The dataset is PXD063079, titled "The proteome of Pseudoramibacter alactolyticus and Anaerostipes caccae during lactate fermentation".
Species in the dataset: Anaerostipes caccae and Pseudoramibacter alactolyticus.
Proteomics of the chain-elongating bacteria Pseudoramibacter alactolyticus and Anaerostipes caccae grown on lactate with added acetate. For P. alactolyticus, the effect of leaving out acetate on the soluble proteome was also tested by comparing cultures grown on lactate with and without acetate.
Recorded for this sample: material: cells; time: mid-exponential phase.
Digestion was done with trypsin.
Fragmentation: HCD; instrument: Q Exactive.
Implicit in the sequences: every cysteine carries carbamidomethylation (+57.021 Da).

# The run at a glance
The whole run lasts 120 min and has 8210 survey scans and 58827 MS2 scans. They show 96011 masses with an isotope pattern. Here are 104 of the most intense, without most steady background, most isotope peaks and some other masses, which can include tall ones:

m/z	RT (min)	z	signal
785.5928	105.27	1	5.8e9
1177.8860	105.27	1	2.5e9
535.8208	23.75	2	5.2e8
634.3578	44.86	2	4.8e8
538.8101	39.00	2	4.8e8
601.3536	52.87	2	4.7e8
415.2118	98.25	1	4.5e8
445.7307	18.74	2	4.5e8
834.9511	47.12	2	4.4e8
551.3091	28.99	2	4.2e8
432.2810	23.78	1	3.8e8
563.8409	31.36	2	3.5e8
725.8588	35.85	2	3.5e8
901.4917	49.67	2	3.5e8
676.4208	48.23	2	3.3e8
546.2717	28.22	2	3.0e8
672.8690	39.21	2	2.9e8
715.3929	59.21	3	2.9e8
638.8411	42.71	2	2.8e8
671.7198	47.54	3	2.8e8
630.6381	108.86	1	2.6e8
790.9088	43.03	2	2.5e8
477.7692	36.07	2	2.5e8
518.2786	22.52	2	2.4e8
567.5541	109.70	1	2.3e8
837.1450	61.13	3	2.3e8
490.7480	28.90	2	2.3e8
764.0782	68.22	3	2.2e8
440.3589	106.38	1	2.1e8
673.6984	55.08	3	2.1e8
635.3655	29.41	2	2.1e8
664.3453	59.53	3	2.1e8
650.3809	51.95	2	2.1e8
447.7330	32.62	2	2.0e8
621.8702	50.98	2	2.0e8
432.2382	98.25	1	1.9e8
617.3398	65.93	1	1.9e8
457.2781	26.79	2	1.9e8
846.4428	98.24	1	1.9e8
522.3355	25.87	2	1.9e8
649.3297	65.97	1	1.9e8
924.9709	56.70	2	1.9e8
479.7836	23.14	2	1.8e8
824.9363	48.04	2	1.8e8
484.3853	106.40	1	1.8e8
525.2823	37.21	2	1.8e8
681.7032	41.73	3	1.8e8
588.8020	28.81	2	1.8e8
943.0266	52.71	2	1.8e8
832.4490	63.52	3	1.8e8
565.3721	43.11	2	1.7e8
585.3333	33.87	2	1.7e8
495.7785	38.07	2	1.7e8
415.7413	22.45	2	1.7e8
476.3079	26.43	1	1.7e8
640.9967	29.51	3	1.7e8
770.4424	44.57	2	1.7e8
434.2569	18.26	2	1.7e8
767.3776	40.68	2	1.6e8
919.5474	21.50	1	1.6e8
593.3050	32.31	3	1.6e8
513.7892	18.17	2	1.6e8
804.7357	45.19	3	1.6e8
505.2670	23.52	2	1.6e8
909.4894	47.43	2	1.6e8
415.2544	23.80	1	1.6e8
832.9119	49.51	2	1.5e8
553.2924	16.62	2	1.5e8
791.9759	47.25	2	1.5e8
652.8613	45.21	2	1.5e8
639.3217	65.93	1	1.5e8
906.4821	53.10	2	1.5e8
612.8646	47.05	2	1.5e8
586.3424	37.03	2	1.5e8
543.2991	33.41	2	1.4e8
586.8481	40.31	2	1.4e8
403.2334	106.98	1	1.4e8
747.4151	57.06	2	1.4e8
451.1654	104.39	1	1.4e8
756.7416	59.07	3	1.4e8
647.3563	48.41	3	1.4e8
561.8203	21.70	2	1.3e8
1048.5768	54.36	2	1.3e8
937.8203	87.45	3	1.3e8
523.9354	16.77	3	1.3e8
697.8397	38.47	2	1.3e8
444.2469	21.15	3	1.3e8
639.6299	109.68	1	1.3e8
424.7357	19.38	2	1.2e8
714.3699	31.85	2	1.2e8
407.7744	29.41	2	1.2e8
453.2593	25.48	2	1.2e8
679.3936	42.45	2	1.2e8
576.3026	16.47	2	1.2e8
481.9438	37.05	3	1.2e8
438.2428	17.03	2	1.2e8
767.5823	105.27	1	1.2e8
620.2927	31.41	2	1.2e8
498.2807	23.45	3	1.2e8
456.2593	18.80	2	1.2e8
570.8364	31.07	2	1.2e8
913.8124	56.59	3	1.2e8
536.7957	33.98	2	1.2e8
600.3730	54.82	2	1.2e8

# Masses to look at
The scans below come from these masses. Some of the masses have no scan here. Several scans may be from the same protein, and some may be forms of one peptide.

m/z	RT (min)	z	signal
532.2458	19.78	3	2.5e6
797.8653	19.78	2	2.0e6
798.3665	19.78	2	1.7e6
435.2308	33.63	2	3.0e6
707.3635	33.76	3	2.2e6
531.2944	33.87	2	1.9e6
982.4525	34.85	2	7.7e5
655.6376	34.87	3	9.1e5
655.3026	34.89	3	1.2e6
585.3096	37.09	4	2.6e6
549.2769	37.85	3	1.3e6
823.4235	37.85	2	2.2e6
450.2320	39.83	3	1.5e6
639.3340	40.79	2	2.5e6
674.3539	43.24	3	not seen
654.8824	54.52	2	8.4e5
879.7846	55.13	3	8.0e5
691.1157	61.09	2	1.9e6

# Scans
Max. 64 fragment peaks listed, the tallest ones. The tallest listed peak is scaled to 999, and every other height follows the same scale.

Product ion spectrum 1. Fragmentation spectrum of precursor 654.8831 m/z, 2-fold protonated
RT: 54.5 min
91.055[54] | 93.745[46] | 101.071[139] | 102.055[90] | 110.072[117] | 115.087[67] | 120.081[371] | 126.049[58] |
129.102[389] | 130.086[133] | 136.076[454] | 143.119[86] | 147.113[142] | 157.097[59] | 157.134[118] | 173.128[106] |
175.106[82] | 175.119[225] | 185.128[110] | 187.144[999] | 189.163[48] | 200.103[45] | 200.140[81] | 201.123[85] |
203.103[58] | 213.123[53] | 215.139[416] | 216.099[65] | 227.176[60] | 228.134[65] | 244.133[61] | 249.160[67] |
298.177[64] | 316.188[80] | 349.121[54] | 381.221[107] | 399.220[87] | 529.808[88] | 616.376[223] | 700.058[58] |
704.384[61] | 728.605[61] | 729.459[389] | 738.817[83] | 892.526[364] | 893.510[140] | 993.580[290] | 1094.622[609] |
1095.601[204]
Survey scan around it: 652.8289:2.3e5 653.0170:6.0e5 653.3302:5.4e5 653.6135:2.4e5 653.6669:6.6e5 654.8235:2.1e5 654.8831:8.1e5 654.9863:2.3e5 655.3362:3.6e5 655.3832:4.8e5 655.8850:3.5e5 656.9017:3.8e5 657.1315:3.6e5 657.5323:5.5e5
Possible sequences:
1) TLTTYLNTLLR - firm
Source protein: Methyltransferase domain protein (ANACAC_03364, B0MIB0, Anaerostipes caccae)
Fragment assignments: y1 = 175.119; y5 = 616.376; y6 = 729.459; y7 = 892.526; y8 = 993.580; y9 = 1094.622; b2 = 215.139; b3 = 316.188; b3-H2O = 298.177; b4-H2O = 399.220; a2 = 187.144; internal TT-CO = 175.106; internal LN-CO = 200.140; internal TT = 203.103; internal NT = 216.099; internal LL = 227.176; internal LN = 228.134; imm. Y = 136.076

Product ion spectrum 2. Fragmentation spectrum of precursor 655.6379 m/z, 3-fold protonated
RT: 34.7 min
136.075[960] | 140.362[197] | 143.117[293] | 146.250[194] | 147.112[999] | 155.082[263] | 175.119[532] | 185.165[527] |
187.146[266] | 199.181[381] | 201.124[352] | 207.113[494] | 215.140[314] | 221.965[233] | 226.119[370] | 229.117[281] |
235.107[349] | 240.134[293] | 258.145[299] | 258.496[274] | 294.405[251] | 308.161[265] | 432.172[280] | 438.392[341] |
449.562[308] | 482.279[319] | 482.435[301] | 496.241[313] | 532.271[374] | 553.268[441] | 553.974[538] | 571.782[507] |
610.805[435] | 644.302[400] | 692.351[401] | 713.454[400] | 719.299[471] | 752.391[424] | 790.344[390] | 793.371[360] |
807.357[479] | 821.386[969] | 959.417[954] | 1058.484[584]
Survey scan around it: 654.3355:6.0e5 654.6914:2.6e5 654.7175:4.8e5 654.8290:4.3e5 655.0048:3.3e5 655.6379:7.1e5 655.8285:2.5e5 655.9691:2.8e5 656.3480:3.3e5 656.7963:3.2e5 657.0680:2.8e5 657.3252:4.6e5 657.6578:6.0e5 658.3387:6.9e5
Possible sequences:
1) GDKDIDYVVENYGYGEK with an M+1 precursor - good
Source protein: Tryptophan synthase beta chain (trpB, B0MDJ5, Anaerostipes caccae)
Fragment assignments: y1 = 147.112; y4 = 496.241; y5 = 553.268; y8 = 959.417; y9 = 1058.484; b7 = 807.357; y2-H2O = 258.145; imm. Y = 136.075

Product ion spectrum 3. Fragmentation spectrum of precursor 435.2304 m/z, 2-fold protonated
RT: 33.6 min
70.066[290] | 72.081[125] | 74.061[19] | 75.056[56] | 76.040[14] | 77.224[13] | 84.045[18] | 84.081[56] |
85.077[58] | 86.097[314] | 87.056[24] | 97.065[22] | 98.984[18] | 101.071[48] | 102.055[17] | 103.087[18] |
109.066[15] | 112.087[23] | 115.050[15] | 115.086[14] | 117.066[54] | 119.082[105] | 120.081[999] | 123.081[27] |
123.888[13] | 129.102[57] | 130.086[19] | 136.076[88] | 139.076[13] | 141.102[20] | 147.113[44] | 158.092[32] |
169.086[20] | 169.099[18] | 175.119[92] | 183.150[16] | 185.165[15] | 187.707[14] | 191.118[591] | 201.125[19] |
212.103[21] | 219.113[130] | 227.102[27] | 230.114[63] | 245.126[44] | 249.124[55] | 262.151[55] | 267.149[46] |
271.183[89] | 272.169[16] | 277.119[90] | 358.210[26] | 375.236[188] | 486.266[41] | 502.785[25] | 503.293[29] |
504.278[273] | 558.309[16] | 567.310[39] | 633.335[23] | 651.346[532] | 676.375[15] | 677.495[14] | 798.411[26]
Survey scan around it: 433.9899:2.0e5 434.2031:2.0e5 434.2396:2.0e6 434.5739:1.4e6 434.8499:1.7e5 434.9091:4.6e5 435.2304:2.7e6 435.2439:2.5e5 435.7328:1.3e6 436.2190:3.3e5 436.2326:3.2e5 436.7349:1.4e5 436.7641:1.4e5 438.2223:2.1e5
Possible sequences:
1) AFFELSR - firm
Source protein: Tryptophan synthase beta chain (trpB, B0MDJ5, Anaerostipes caccae)
Fragment assignments: y1 = 175.119; y2 = 262.151; y3 = 375.236; y4 = 504.278; y5 = 651.346; y6 = 798.411; b2 = 219.113; y1-NH3 = 158.092; y2-NH3 = 245.126; y3-NH3 = 358.210; y4-H2O = 486.266; y5-H2O = 633.335; a2 = 191.118; internal LS = 201.125; internal FE-CO = 249.124; internal FE = 277.119; imm. E-H2O = 84.045; imm. L/I = 86.097; imm. E = 102.055; imm. R-NH3 = 112.087; imm. F = 120.081

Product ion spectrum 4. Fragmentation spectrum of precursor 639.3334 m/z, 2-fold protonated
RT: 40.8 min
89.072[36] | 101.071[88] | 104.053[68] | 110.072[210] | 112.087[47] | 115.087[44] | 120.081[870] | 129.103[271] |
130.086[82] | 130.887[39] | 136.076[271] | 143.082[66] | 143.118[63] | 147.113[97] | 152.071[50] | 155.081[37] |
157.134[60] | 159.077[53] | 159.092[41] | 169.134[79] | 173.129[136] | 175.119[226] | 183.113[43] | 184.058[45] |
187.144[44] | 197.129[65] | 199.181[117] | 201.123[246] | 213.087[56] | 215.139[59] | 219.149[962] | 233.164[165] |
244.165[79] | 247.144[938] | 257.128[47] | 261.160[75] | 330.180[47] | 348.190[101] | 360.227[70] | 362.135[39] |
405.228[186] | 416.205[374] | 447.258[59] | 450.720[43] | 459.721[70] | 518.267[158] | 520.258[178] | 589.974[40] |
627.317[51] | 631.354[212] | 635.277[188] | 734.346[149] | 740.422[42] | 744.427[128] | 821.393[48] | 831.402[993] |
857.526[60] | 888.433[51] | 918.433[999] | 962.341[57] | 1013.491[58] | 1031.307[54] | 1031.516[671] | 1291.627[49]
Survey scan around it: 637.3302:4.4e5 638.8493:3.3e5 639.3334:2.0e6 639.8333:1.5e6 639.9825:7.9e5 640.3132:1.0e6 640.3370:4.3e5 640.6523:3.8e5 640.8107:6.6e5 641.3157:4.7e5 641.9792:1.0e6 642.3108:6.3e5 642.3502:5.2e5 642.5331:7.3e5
Possible sequences:
1) VFISPVDDVMR - firm
Source protein: Nitrogen regulatory protein P-II (ANACAC_00556, B0MAI1, Anaerostipes caccae)
Fragment assignments: y1 = 175.119; y3 = 405.228; y4 = 520.258; y5 = 635.277; y6 = 734.346; y7 = 831.402; y7²⁺ = 416.205; y8 = 918.433; y8²⁺ = 459.721; y9 = 1031.516; b2 = 247.144; b3 = 360.227; b4 = 447.258; y8-H2O²⁺ = 450.720; a2 = 219.149; internal PV-CO = 169.134; internal IS-CO = 173.129; internal IS-H2O = 183.113; internal PV = 197.129; internal IS = 201.123; internal FI-CO = 233.164; internal FI = 261.160; internal FIS-H2O = 330.180; internal FIS = 348.190; imm. M = 104.053; imm. R-NH3 = 112.087; imm. F = 120.081

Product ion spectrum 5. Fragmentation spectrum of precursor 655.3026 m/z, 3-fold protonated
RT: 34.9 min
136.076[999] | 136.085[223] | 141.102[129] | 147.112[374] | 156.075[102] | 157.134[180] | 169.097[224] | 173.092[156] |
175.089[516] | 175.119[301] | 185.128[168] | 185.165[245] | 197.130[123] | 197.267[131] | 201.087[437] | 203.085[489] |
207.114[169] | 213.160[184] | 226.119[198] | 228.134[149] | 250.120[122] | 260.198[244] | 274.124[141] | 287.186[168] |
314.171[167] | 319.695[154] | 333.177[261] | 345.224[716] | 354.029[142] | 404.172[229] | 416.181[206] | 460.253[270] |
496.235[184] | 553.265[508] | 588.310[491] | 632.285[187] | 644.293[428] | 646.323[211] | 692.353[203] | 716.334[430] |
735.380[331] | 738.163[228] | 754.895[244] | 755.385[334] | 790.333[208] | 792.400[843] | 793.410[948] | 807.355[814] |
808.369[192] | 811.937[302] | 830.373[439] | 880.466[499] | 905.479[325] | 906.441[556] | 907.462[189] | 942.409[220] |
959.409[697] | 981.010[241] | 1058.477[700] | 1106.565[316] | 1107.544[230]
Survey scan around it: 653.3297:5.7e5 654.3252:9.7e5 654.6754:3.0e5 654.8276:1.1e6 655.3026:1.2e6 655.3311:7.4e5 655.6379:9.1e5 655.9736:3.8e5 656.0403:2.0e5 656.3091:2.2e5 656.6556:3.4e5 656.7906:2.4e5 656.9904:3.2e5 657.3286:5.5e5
Possible sequences:
1) GDKDIDYVVENYGYGEK - firm
Source protein: Tryptophan synthase beta chain (trpB, B0MDJ5, Anaerostipes caccae)
Fragment assignments: y1 = 147.112; y3 = 333.177; y4 = 496.235; y5 = 553.265; y6 = 716.334; y7 = 830.373; y8 = 959.409; y9 = 1058.477; b4 = 416.181; b6 = 644.293; b7 = 807.355; b7²⁺ = 404.172; b7-NH3 = 790.333; imm. Y = 136.076

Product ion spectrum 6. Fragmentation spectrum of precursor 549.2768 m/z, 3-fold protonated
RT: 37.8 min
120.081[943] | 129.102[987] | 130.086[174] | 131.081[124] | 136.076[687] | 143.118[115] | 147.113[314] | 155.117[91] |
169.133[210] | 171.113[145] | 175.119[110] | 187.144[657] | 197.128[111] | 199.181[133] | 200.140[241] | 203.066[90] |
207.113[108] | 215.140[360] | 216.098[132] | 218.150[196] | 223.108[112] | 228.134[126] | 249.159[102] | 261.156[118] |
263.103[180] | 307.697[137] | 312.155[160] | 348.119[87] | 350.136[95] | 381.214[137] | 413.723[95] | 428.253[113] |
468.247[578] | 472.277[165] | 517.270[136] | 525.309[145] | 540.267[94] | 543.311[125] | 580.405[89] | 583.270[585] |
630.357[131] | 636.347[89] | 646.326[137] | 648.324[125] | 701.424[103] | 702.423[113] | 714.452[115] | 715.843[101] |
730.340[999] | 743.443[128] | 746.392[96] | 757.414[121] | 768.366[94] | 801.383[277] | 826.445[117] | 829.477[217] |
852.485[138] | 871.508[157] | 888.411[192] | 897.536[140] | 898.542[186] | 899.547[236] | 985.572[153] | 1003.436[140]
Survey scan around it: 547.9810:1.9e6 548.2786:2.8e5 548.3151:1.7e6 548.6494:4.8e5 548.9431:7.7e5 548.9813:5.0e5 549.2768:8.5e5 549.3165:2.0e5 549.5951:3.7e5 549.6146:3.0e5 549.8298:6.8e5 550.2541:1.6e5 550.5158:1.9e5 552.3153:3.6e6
Possible sequences:
1) TLKEAVDSAFDSYAK with an M+1 precursor - firm
Source protein: Tryptophan synthase beta chain (trpB, B0MDJ5, Anaerostipes caccae)
Fragment assignments: y1 = 147.113; y2 = 218.150; y3 = 381.214; y4 = 468.247; y5 = 583.270; y6 = 730.340; y7 = 801.383; y8 = 888.411; y9 = 1003.436; y13²⁺ = 715.843; b2 = 215.140; b4 = 472.277; b5 = 543.311; b7 = 757.414; y1-H2O = 129.102; y1-NH3 = 130.086; y2-H2O = 200.140; b2-H2O = 197.128; b5-H2O = 525.309; b8-H2O²⁺ = 413.723; a2 = 187.144; internal AV-CO = 143.118; internal AV = 171.113; internal DS = 203.066; internal FD = 263.103; internal FDS = 350.136; internal KEAV = 428.253; imm. F = 120.081; imm. Y = 136.076

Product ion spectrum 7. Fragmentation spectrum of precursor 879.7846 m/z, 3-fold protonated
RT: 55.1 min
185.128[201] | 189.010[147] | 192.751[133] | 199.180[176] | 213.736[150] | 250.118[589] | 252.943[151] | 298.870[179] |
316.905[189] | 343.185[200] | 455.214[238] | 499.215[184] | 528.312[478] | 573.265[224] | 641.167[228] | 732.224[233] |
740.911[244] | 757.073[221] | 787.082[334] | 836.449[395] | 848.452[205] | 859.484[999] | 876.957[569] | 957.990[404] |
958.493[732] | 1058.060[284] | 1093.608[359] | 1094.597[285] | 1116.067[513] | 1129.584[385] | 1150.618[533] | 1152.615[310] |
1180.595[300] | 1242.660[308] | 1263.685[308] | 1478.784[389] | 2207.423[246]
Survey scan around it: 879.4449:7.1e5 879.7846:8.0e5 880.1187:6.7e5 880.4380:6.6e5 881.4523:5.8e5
Possible sequences:
1) NYKDSIYCIGSALGPHPFPLMVR with an M+2 precursor - good
Source protein: Tryptophan synthase beta chain (trpB, B0MDJ5, Anaerostipes caccae)
Fragment assignments: y7 = 859.484; y9 = 1093.608; y10 = 1150.618; y11 = 1263.685; y14 = 1478.784; y17²⁺ = 957.990; y19²⁺ = 1058.060; b20²⁺ = 1116.067; a2 = 250.118; y17²⁺ isotope = 958.493

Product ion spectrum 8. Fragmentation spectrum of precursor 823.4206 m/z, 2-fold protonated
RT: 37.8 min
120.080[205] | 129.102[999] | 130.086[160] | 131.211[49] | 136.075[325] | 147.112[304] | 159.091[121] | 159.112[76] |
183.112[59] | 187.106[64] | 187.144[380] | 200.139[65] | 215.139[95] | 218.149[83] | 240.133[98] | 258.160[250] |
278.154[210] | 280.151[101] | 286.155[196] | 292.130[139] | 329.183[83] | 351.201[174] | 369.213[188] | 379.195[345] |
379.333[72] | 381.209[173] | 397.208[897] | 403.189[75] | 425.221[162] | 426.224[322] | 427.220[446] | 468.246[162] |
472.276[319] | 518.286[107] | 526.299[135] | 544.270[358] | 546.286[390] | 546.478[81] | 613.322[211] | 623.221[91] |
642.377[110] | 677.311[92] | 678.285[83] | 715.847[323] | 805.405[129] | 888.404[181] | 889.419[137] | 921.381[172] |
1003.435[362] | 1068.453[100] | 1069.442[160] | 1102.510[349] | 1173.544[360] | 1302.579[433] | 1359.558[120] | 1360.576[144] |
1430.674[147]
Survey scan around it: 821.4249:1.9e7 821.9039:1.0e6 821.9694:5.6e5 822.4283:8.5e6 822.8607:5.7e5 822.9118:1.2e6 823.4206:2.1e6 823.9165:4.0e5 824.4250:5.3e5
Possible sequences:
1) TLKEAVDSAFDSYAK with an M+1 precursor - good
Source protein: Tryptophan synthase beta chain (trpB, B0MDJ5, Anaerostipes caccae)
Fragment assignments: y1 = 147.112; y2 = 218.149; y3 = 381.209; y4 = 468.246; y8 = 888.404; y9 = 1003.435; y10 = 1102.510; y11 = 1173.544; y12 = 1302.579; y13 = 1430.674; y13²⁺ = 715.847; b2 = 215.139; b4 = 472.276; b6 = 642.377; y1-H2O = 129.102; y1-NH3 = 130.086; y2-H2O = 200.139; a2 = 187.144; internal KEA = 329.183; imm. F = 120.080; imm. Y = 136.075

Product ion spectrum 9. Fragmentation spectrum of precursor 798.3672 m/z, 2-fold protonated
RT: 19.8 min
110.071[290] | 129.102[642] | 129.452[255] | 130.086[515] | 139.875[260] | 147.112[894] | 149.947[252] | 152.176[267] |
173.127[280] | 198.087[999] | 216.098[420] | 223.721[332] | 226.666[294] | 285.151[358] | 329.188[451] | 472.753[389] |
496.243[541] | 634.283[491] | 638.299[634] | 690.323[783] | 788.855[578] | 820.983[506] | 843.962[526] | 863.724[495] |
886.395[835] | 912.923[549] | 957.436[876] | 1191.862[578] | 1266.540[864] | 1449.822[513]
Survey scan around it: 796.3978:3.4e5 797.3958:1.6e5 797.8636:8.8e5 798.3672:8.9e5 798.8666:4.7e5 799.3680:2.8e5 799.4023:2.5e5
Possible sequences:
1) GSALGDHAASMTYGEK with an M+1 precursor - good
Source protein: Tryptophan synthase beta chain (trpB, B0MDJ5, Anaerostipes caccae)
Fragment assignments: y1 = 147.112; y4 = 496.243; y8 = 886.395; y9 = 957.436; y12 = 1266.540; y13²⁺ = 690.323; b3 = 216.098; b4 = 329.188; b7 = 638.299; y1-H2O = 129.102; y1-NH3 = 130.086; b3-H2O = 198.087; parent-H2O²⁺ = 788.855; imm. H = 110.071

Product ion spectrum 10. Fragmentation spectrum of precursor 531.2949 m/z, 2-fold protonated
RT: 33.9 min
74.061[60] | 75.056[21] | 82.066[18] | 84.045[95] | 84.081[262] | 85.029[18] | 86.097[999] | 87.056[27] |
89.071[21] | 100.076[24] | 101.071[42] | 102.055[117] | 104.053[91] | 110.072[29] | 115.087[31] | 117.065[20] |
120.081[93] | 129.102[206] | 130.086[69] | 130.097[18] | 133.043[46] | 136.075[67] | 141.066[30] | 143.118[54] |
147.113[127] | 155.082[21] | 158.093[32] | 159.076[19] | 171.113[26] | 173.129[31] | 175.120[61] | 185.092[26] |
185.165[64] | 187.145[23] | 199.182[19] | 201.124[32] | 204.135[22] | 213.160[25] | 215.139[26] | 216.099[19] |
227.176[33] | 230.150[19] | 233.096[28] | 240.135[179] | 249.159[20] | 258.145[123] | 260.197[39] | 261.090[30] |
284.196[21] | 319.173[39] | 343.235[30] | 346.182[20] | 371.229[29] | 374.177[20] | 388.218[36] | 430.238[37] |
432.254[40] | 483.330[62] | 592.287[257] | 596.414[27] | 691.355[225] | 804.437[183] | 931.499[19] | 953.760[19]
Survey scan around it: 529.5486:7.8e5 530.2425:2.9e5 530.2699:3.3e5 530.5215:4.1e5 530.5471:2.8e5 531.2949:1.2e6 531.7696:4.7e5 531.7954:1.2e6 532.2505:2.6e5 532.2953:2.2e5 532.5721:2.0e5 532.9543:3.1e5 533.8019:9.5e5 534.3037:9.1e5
Possible sequences:
1) GSILVCLSGR - firm
Source protein: Tryptophan synthase beta chain (trpB, B0MDJ5, Anaerostipes caccae)
Fragment assignments: y1 = 175.120; y3 = 319.173; y4 = 432.254; y5 = 592.287; y6 = 691.355; y6²⁺ = 346.182; y7 = 804.437; b3 = 258.145; b4 = 371.229; y1-NH3 = 158.093; b3-H2O = 240.135; a2 = 117.065; a3 = 230.150; a4 = 343.235; internal SI-CO = 173.129; internal LV-CO = 185.165; internal IL-CO = 199.182; internal SI = 201.124; internal LV = 213.160; internal IL = 227.176; imm. L/I = 86.097; imm. C(cam) = 133.043

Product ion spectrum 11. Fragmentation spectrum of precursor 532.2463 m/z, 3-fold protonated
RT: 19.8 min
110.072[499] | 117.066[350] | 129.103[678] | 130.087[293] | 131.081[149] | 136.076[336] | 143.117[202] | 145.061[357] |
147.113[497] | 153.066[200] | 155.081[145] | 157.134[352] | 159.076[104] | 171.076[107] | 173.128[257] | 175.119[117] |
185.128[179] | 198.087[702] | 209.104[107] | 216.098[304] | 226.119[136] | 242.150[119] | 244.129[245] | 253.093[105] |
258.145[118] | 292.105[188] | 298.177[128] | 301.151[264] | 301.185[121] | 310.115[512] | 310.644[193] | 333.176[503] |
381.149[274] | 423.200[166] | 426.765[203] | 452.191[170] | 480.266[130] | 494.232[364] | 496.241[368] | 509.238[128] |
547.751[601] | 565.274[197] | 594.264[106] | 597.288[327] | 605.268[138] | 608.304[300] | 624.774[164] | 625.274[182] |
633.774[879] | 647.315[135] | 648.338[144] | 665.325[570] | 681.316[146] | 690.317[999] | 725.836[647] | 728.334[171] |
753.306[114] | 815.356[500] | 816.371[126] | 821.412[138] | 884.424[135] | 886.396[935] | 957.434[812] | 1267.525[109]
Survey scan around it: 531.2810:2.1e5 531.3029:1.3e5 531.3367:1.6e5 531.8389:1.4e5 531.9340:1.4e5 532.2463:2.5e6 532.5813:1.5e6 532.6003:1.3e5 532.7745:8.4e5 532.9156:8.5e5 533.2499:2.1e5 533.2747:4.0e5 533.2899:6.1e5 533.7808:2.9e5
Possible sequences:
1) GSALGDHAASMTYGEK - firm
Source protein: Tryptophan synthase beta chain (trpB, B0MDJ5, Anaerostipes caccae)
Fragment assignments: y1 = 147.113; y3 = 333.176; y4 = 496.241; y5 = 597.288; y6 = 728.334; y7 = 815.356; y8 = 886.396; y9 = 957.434; y10²⁺ = 547.751; y11²⁺ = 605.268; y12²⁺ = 633.774; y13²⁺ = 690.317; y14²⁺ = 725.836; b2 = 145.061; b3 = 216.098; y1-H2O = 129.103; y1-NH3 = 130.087; y2-H2O = 258.145; y12-H2O²⁺ = 624.774; y13-H2O²⁺ = 681.316; b3-H2O = 198.087; b7-H2O²⁺ = 310.644; a2 = 117.066; internal SA-CO = 131.081; internal AL-CO = 157.134; internal SA = 159.076; internal AL = 185.128; internal HA = 209.104; internal ALG = 242.150; internal DH = 253.093; internal GDH = 310.115; internal GDHA = 381.149; internal LGDH = 423.200; imm. H = 110.072; imm. Y = 136.076; y12-H2O²⁺ isotope = 625.274

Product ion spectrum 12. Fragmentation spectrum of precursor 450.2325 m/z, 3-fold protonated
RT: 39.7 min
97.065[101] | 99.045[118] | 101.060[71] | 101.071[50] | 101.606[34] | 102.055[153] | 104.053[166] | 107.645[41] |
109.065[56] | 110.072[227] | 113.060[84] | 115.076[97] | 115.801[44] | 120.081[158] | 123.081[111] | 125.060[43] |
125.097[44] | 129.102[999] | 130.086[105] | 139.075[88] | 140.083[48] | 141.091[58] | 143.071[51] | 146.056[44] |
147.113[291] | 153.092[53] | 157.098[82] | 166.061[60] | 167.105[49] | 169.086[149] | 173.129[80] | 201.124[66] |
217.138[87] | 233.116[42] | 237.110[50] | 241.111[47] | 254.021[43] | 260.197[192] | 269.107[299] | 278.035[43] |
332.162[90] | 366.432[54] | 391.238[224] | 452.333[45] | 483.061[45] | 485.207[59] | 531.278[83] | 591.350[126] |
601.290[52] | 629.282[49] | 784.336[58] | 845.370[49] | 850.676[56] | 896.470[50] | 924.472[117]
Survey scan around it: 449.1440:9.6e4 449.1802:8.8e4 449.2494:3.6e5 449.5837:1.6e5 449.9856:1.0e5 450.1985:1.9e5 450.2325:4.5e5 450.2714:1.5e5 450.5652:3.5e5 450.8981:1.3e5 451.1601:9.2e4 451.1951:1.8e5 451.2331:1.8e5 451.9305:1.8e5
Possible sequences:
1) GVMHGFESIMLK - firm
Source protein: Tryptophan synthase beta chain (trpB, B0MDJ5, Anaerostipes caccae)
Fragment assignments: y1 = 147.113; y2 = 260.197; y3 = 391.238; y5 = 591.350; y8 = 924.472; y9²⁺ = 531.278; b2 = 157.098; b6 = 629.282; b8 = 845.370; y1-NH3 = 130.086; a2 = 129.102; a6 = 601.290; internal SI-CO = 173.129; internal SI = 201.124; internal MH-CO = 241.111; internal MH = 269.107; internal SIM = 332.162; imm. E = 102.055; imm. M = 104.053; imm. H = 110.072; imm. F = 120.081

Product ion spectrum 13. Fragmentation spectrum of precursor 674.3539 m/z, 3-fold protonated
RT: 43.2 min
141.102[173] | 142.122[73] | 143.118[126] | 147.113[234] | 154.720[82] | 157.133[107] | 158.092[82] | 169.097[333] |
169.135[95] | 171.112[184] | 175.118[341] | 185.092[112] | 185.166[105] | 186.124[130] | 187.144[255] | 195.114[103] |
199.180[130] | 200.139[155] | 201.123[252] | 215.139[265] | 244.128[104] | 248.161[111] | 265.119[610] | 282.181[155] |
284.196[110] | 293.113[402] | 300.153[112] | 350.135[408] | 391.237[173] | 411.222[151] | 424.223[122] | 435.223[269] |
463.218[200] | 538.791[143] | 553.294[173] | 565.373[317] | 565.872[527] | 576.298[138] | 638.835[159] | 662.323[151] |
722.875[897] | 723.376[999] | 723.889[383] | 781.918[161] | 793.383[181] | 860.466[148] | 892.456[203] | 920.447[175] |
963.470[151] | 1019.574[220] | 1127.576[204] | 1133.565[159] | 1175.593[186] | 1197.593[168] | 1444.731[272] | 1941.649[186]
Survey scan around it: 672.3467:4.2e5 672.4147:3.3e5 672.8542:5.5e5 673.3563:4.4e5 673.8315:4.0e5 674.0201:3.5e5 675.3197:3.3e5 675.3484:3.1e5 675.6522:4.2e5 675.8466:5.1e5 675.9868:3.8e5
Possible sequences:
1) YEGIIPAIESSHAVAYATK with an M+1 precursor - firm
Source protein: Tryptophan synthase beta chain (trpB, B0MDJ5, Anaerostipes caccae)
Fragment assignments: y1 = 147.113; y2 = 248.161; y5 = 553.294; y8 = 860.466; y12²⁺ = 638.835; y14 = 1444.731; y14²⁺ = 722.875; b2 = 293.113; b3 = 350.135; b4 = 463.218; b5 = 576.298; a2 = 265.119; a4 = 435.223; internal IPA = 282.181; internal GII = 284.196; internal EGI = 300.153; internal PAIE = 411.222; y14²⁺ isotope = 723.376

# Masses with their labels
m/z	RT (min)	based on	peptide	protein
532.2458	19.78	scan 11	GSALGDHAASMTYGEK	trpB
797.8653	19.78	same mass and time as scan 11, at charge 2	GSALGDHAASMTYGEK	trpB
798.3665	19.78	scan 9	GSALGDHAASMTYGEK with an M+1 precursor	trpB
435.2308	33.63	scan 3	AFFELSR	trpB
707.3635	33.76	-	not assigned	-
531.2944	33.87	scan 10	GSILVCLSGR	trpB
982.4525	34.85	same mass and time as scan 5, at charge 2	GDKDIDYVVENYGYGEK	trpB
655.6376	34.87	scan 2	GDKDIDYVVENYGYGEK with an M+1 precursor	trpB
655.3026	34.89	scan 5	GDKDIDYVVENYGYGEK	trpB
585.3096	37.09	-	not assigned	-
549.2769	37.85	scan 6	TLKEAVDSAFDSYAK with an M+1 precursor	trpB
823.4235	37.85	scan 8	TLKEAVDSAFDSYAK with an M+1 precursor	trpB
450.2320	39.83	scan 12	GVMHGFESIMLK	trpB
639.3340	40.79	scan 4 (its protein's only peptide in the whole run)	VFISPVDDVMR	Nitrogen regulatory protein P-II (B0MAI1) (rests on one peptide)
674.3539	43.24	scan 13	YEGIIPAIESSHAVAYATK with an M+1 precursor	trpB
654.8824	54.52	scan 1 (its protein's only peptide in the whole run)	TLTTYLNTLLR	Methyltransferase domain protein (B0MIB0) (rests on one peptide)
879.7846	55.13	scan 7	NYKDSIYCIGSALGPHPFPLMVR with an M+2 precursor	trpB
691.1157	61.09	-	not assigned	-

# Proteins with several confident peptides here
- Scans 2, 3, 5, 6, 7, 8, 9, 10, 11, 12 and 13: 8 peptides of Tryptophan synthase beta chain (trpB, B0MDJ5, Anaerostipes caccae). These scans cover residues 174-211, 269-296, 343-368 and 376-402 of its 404 residues.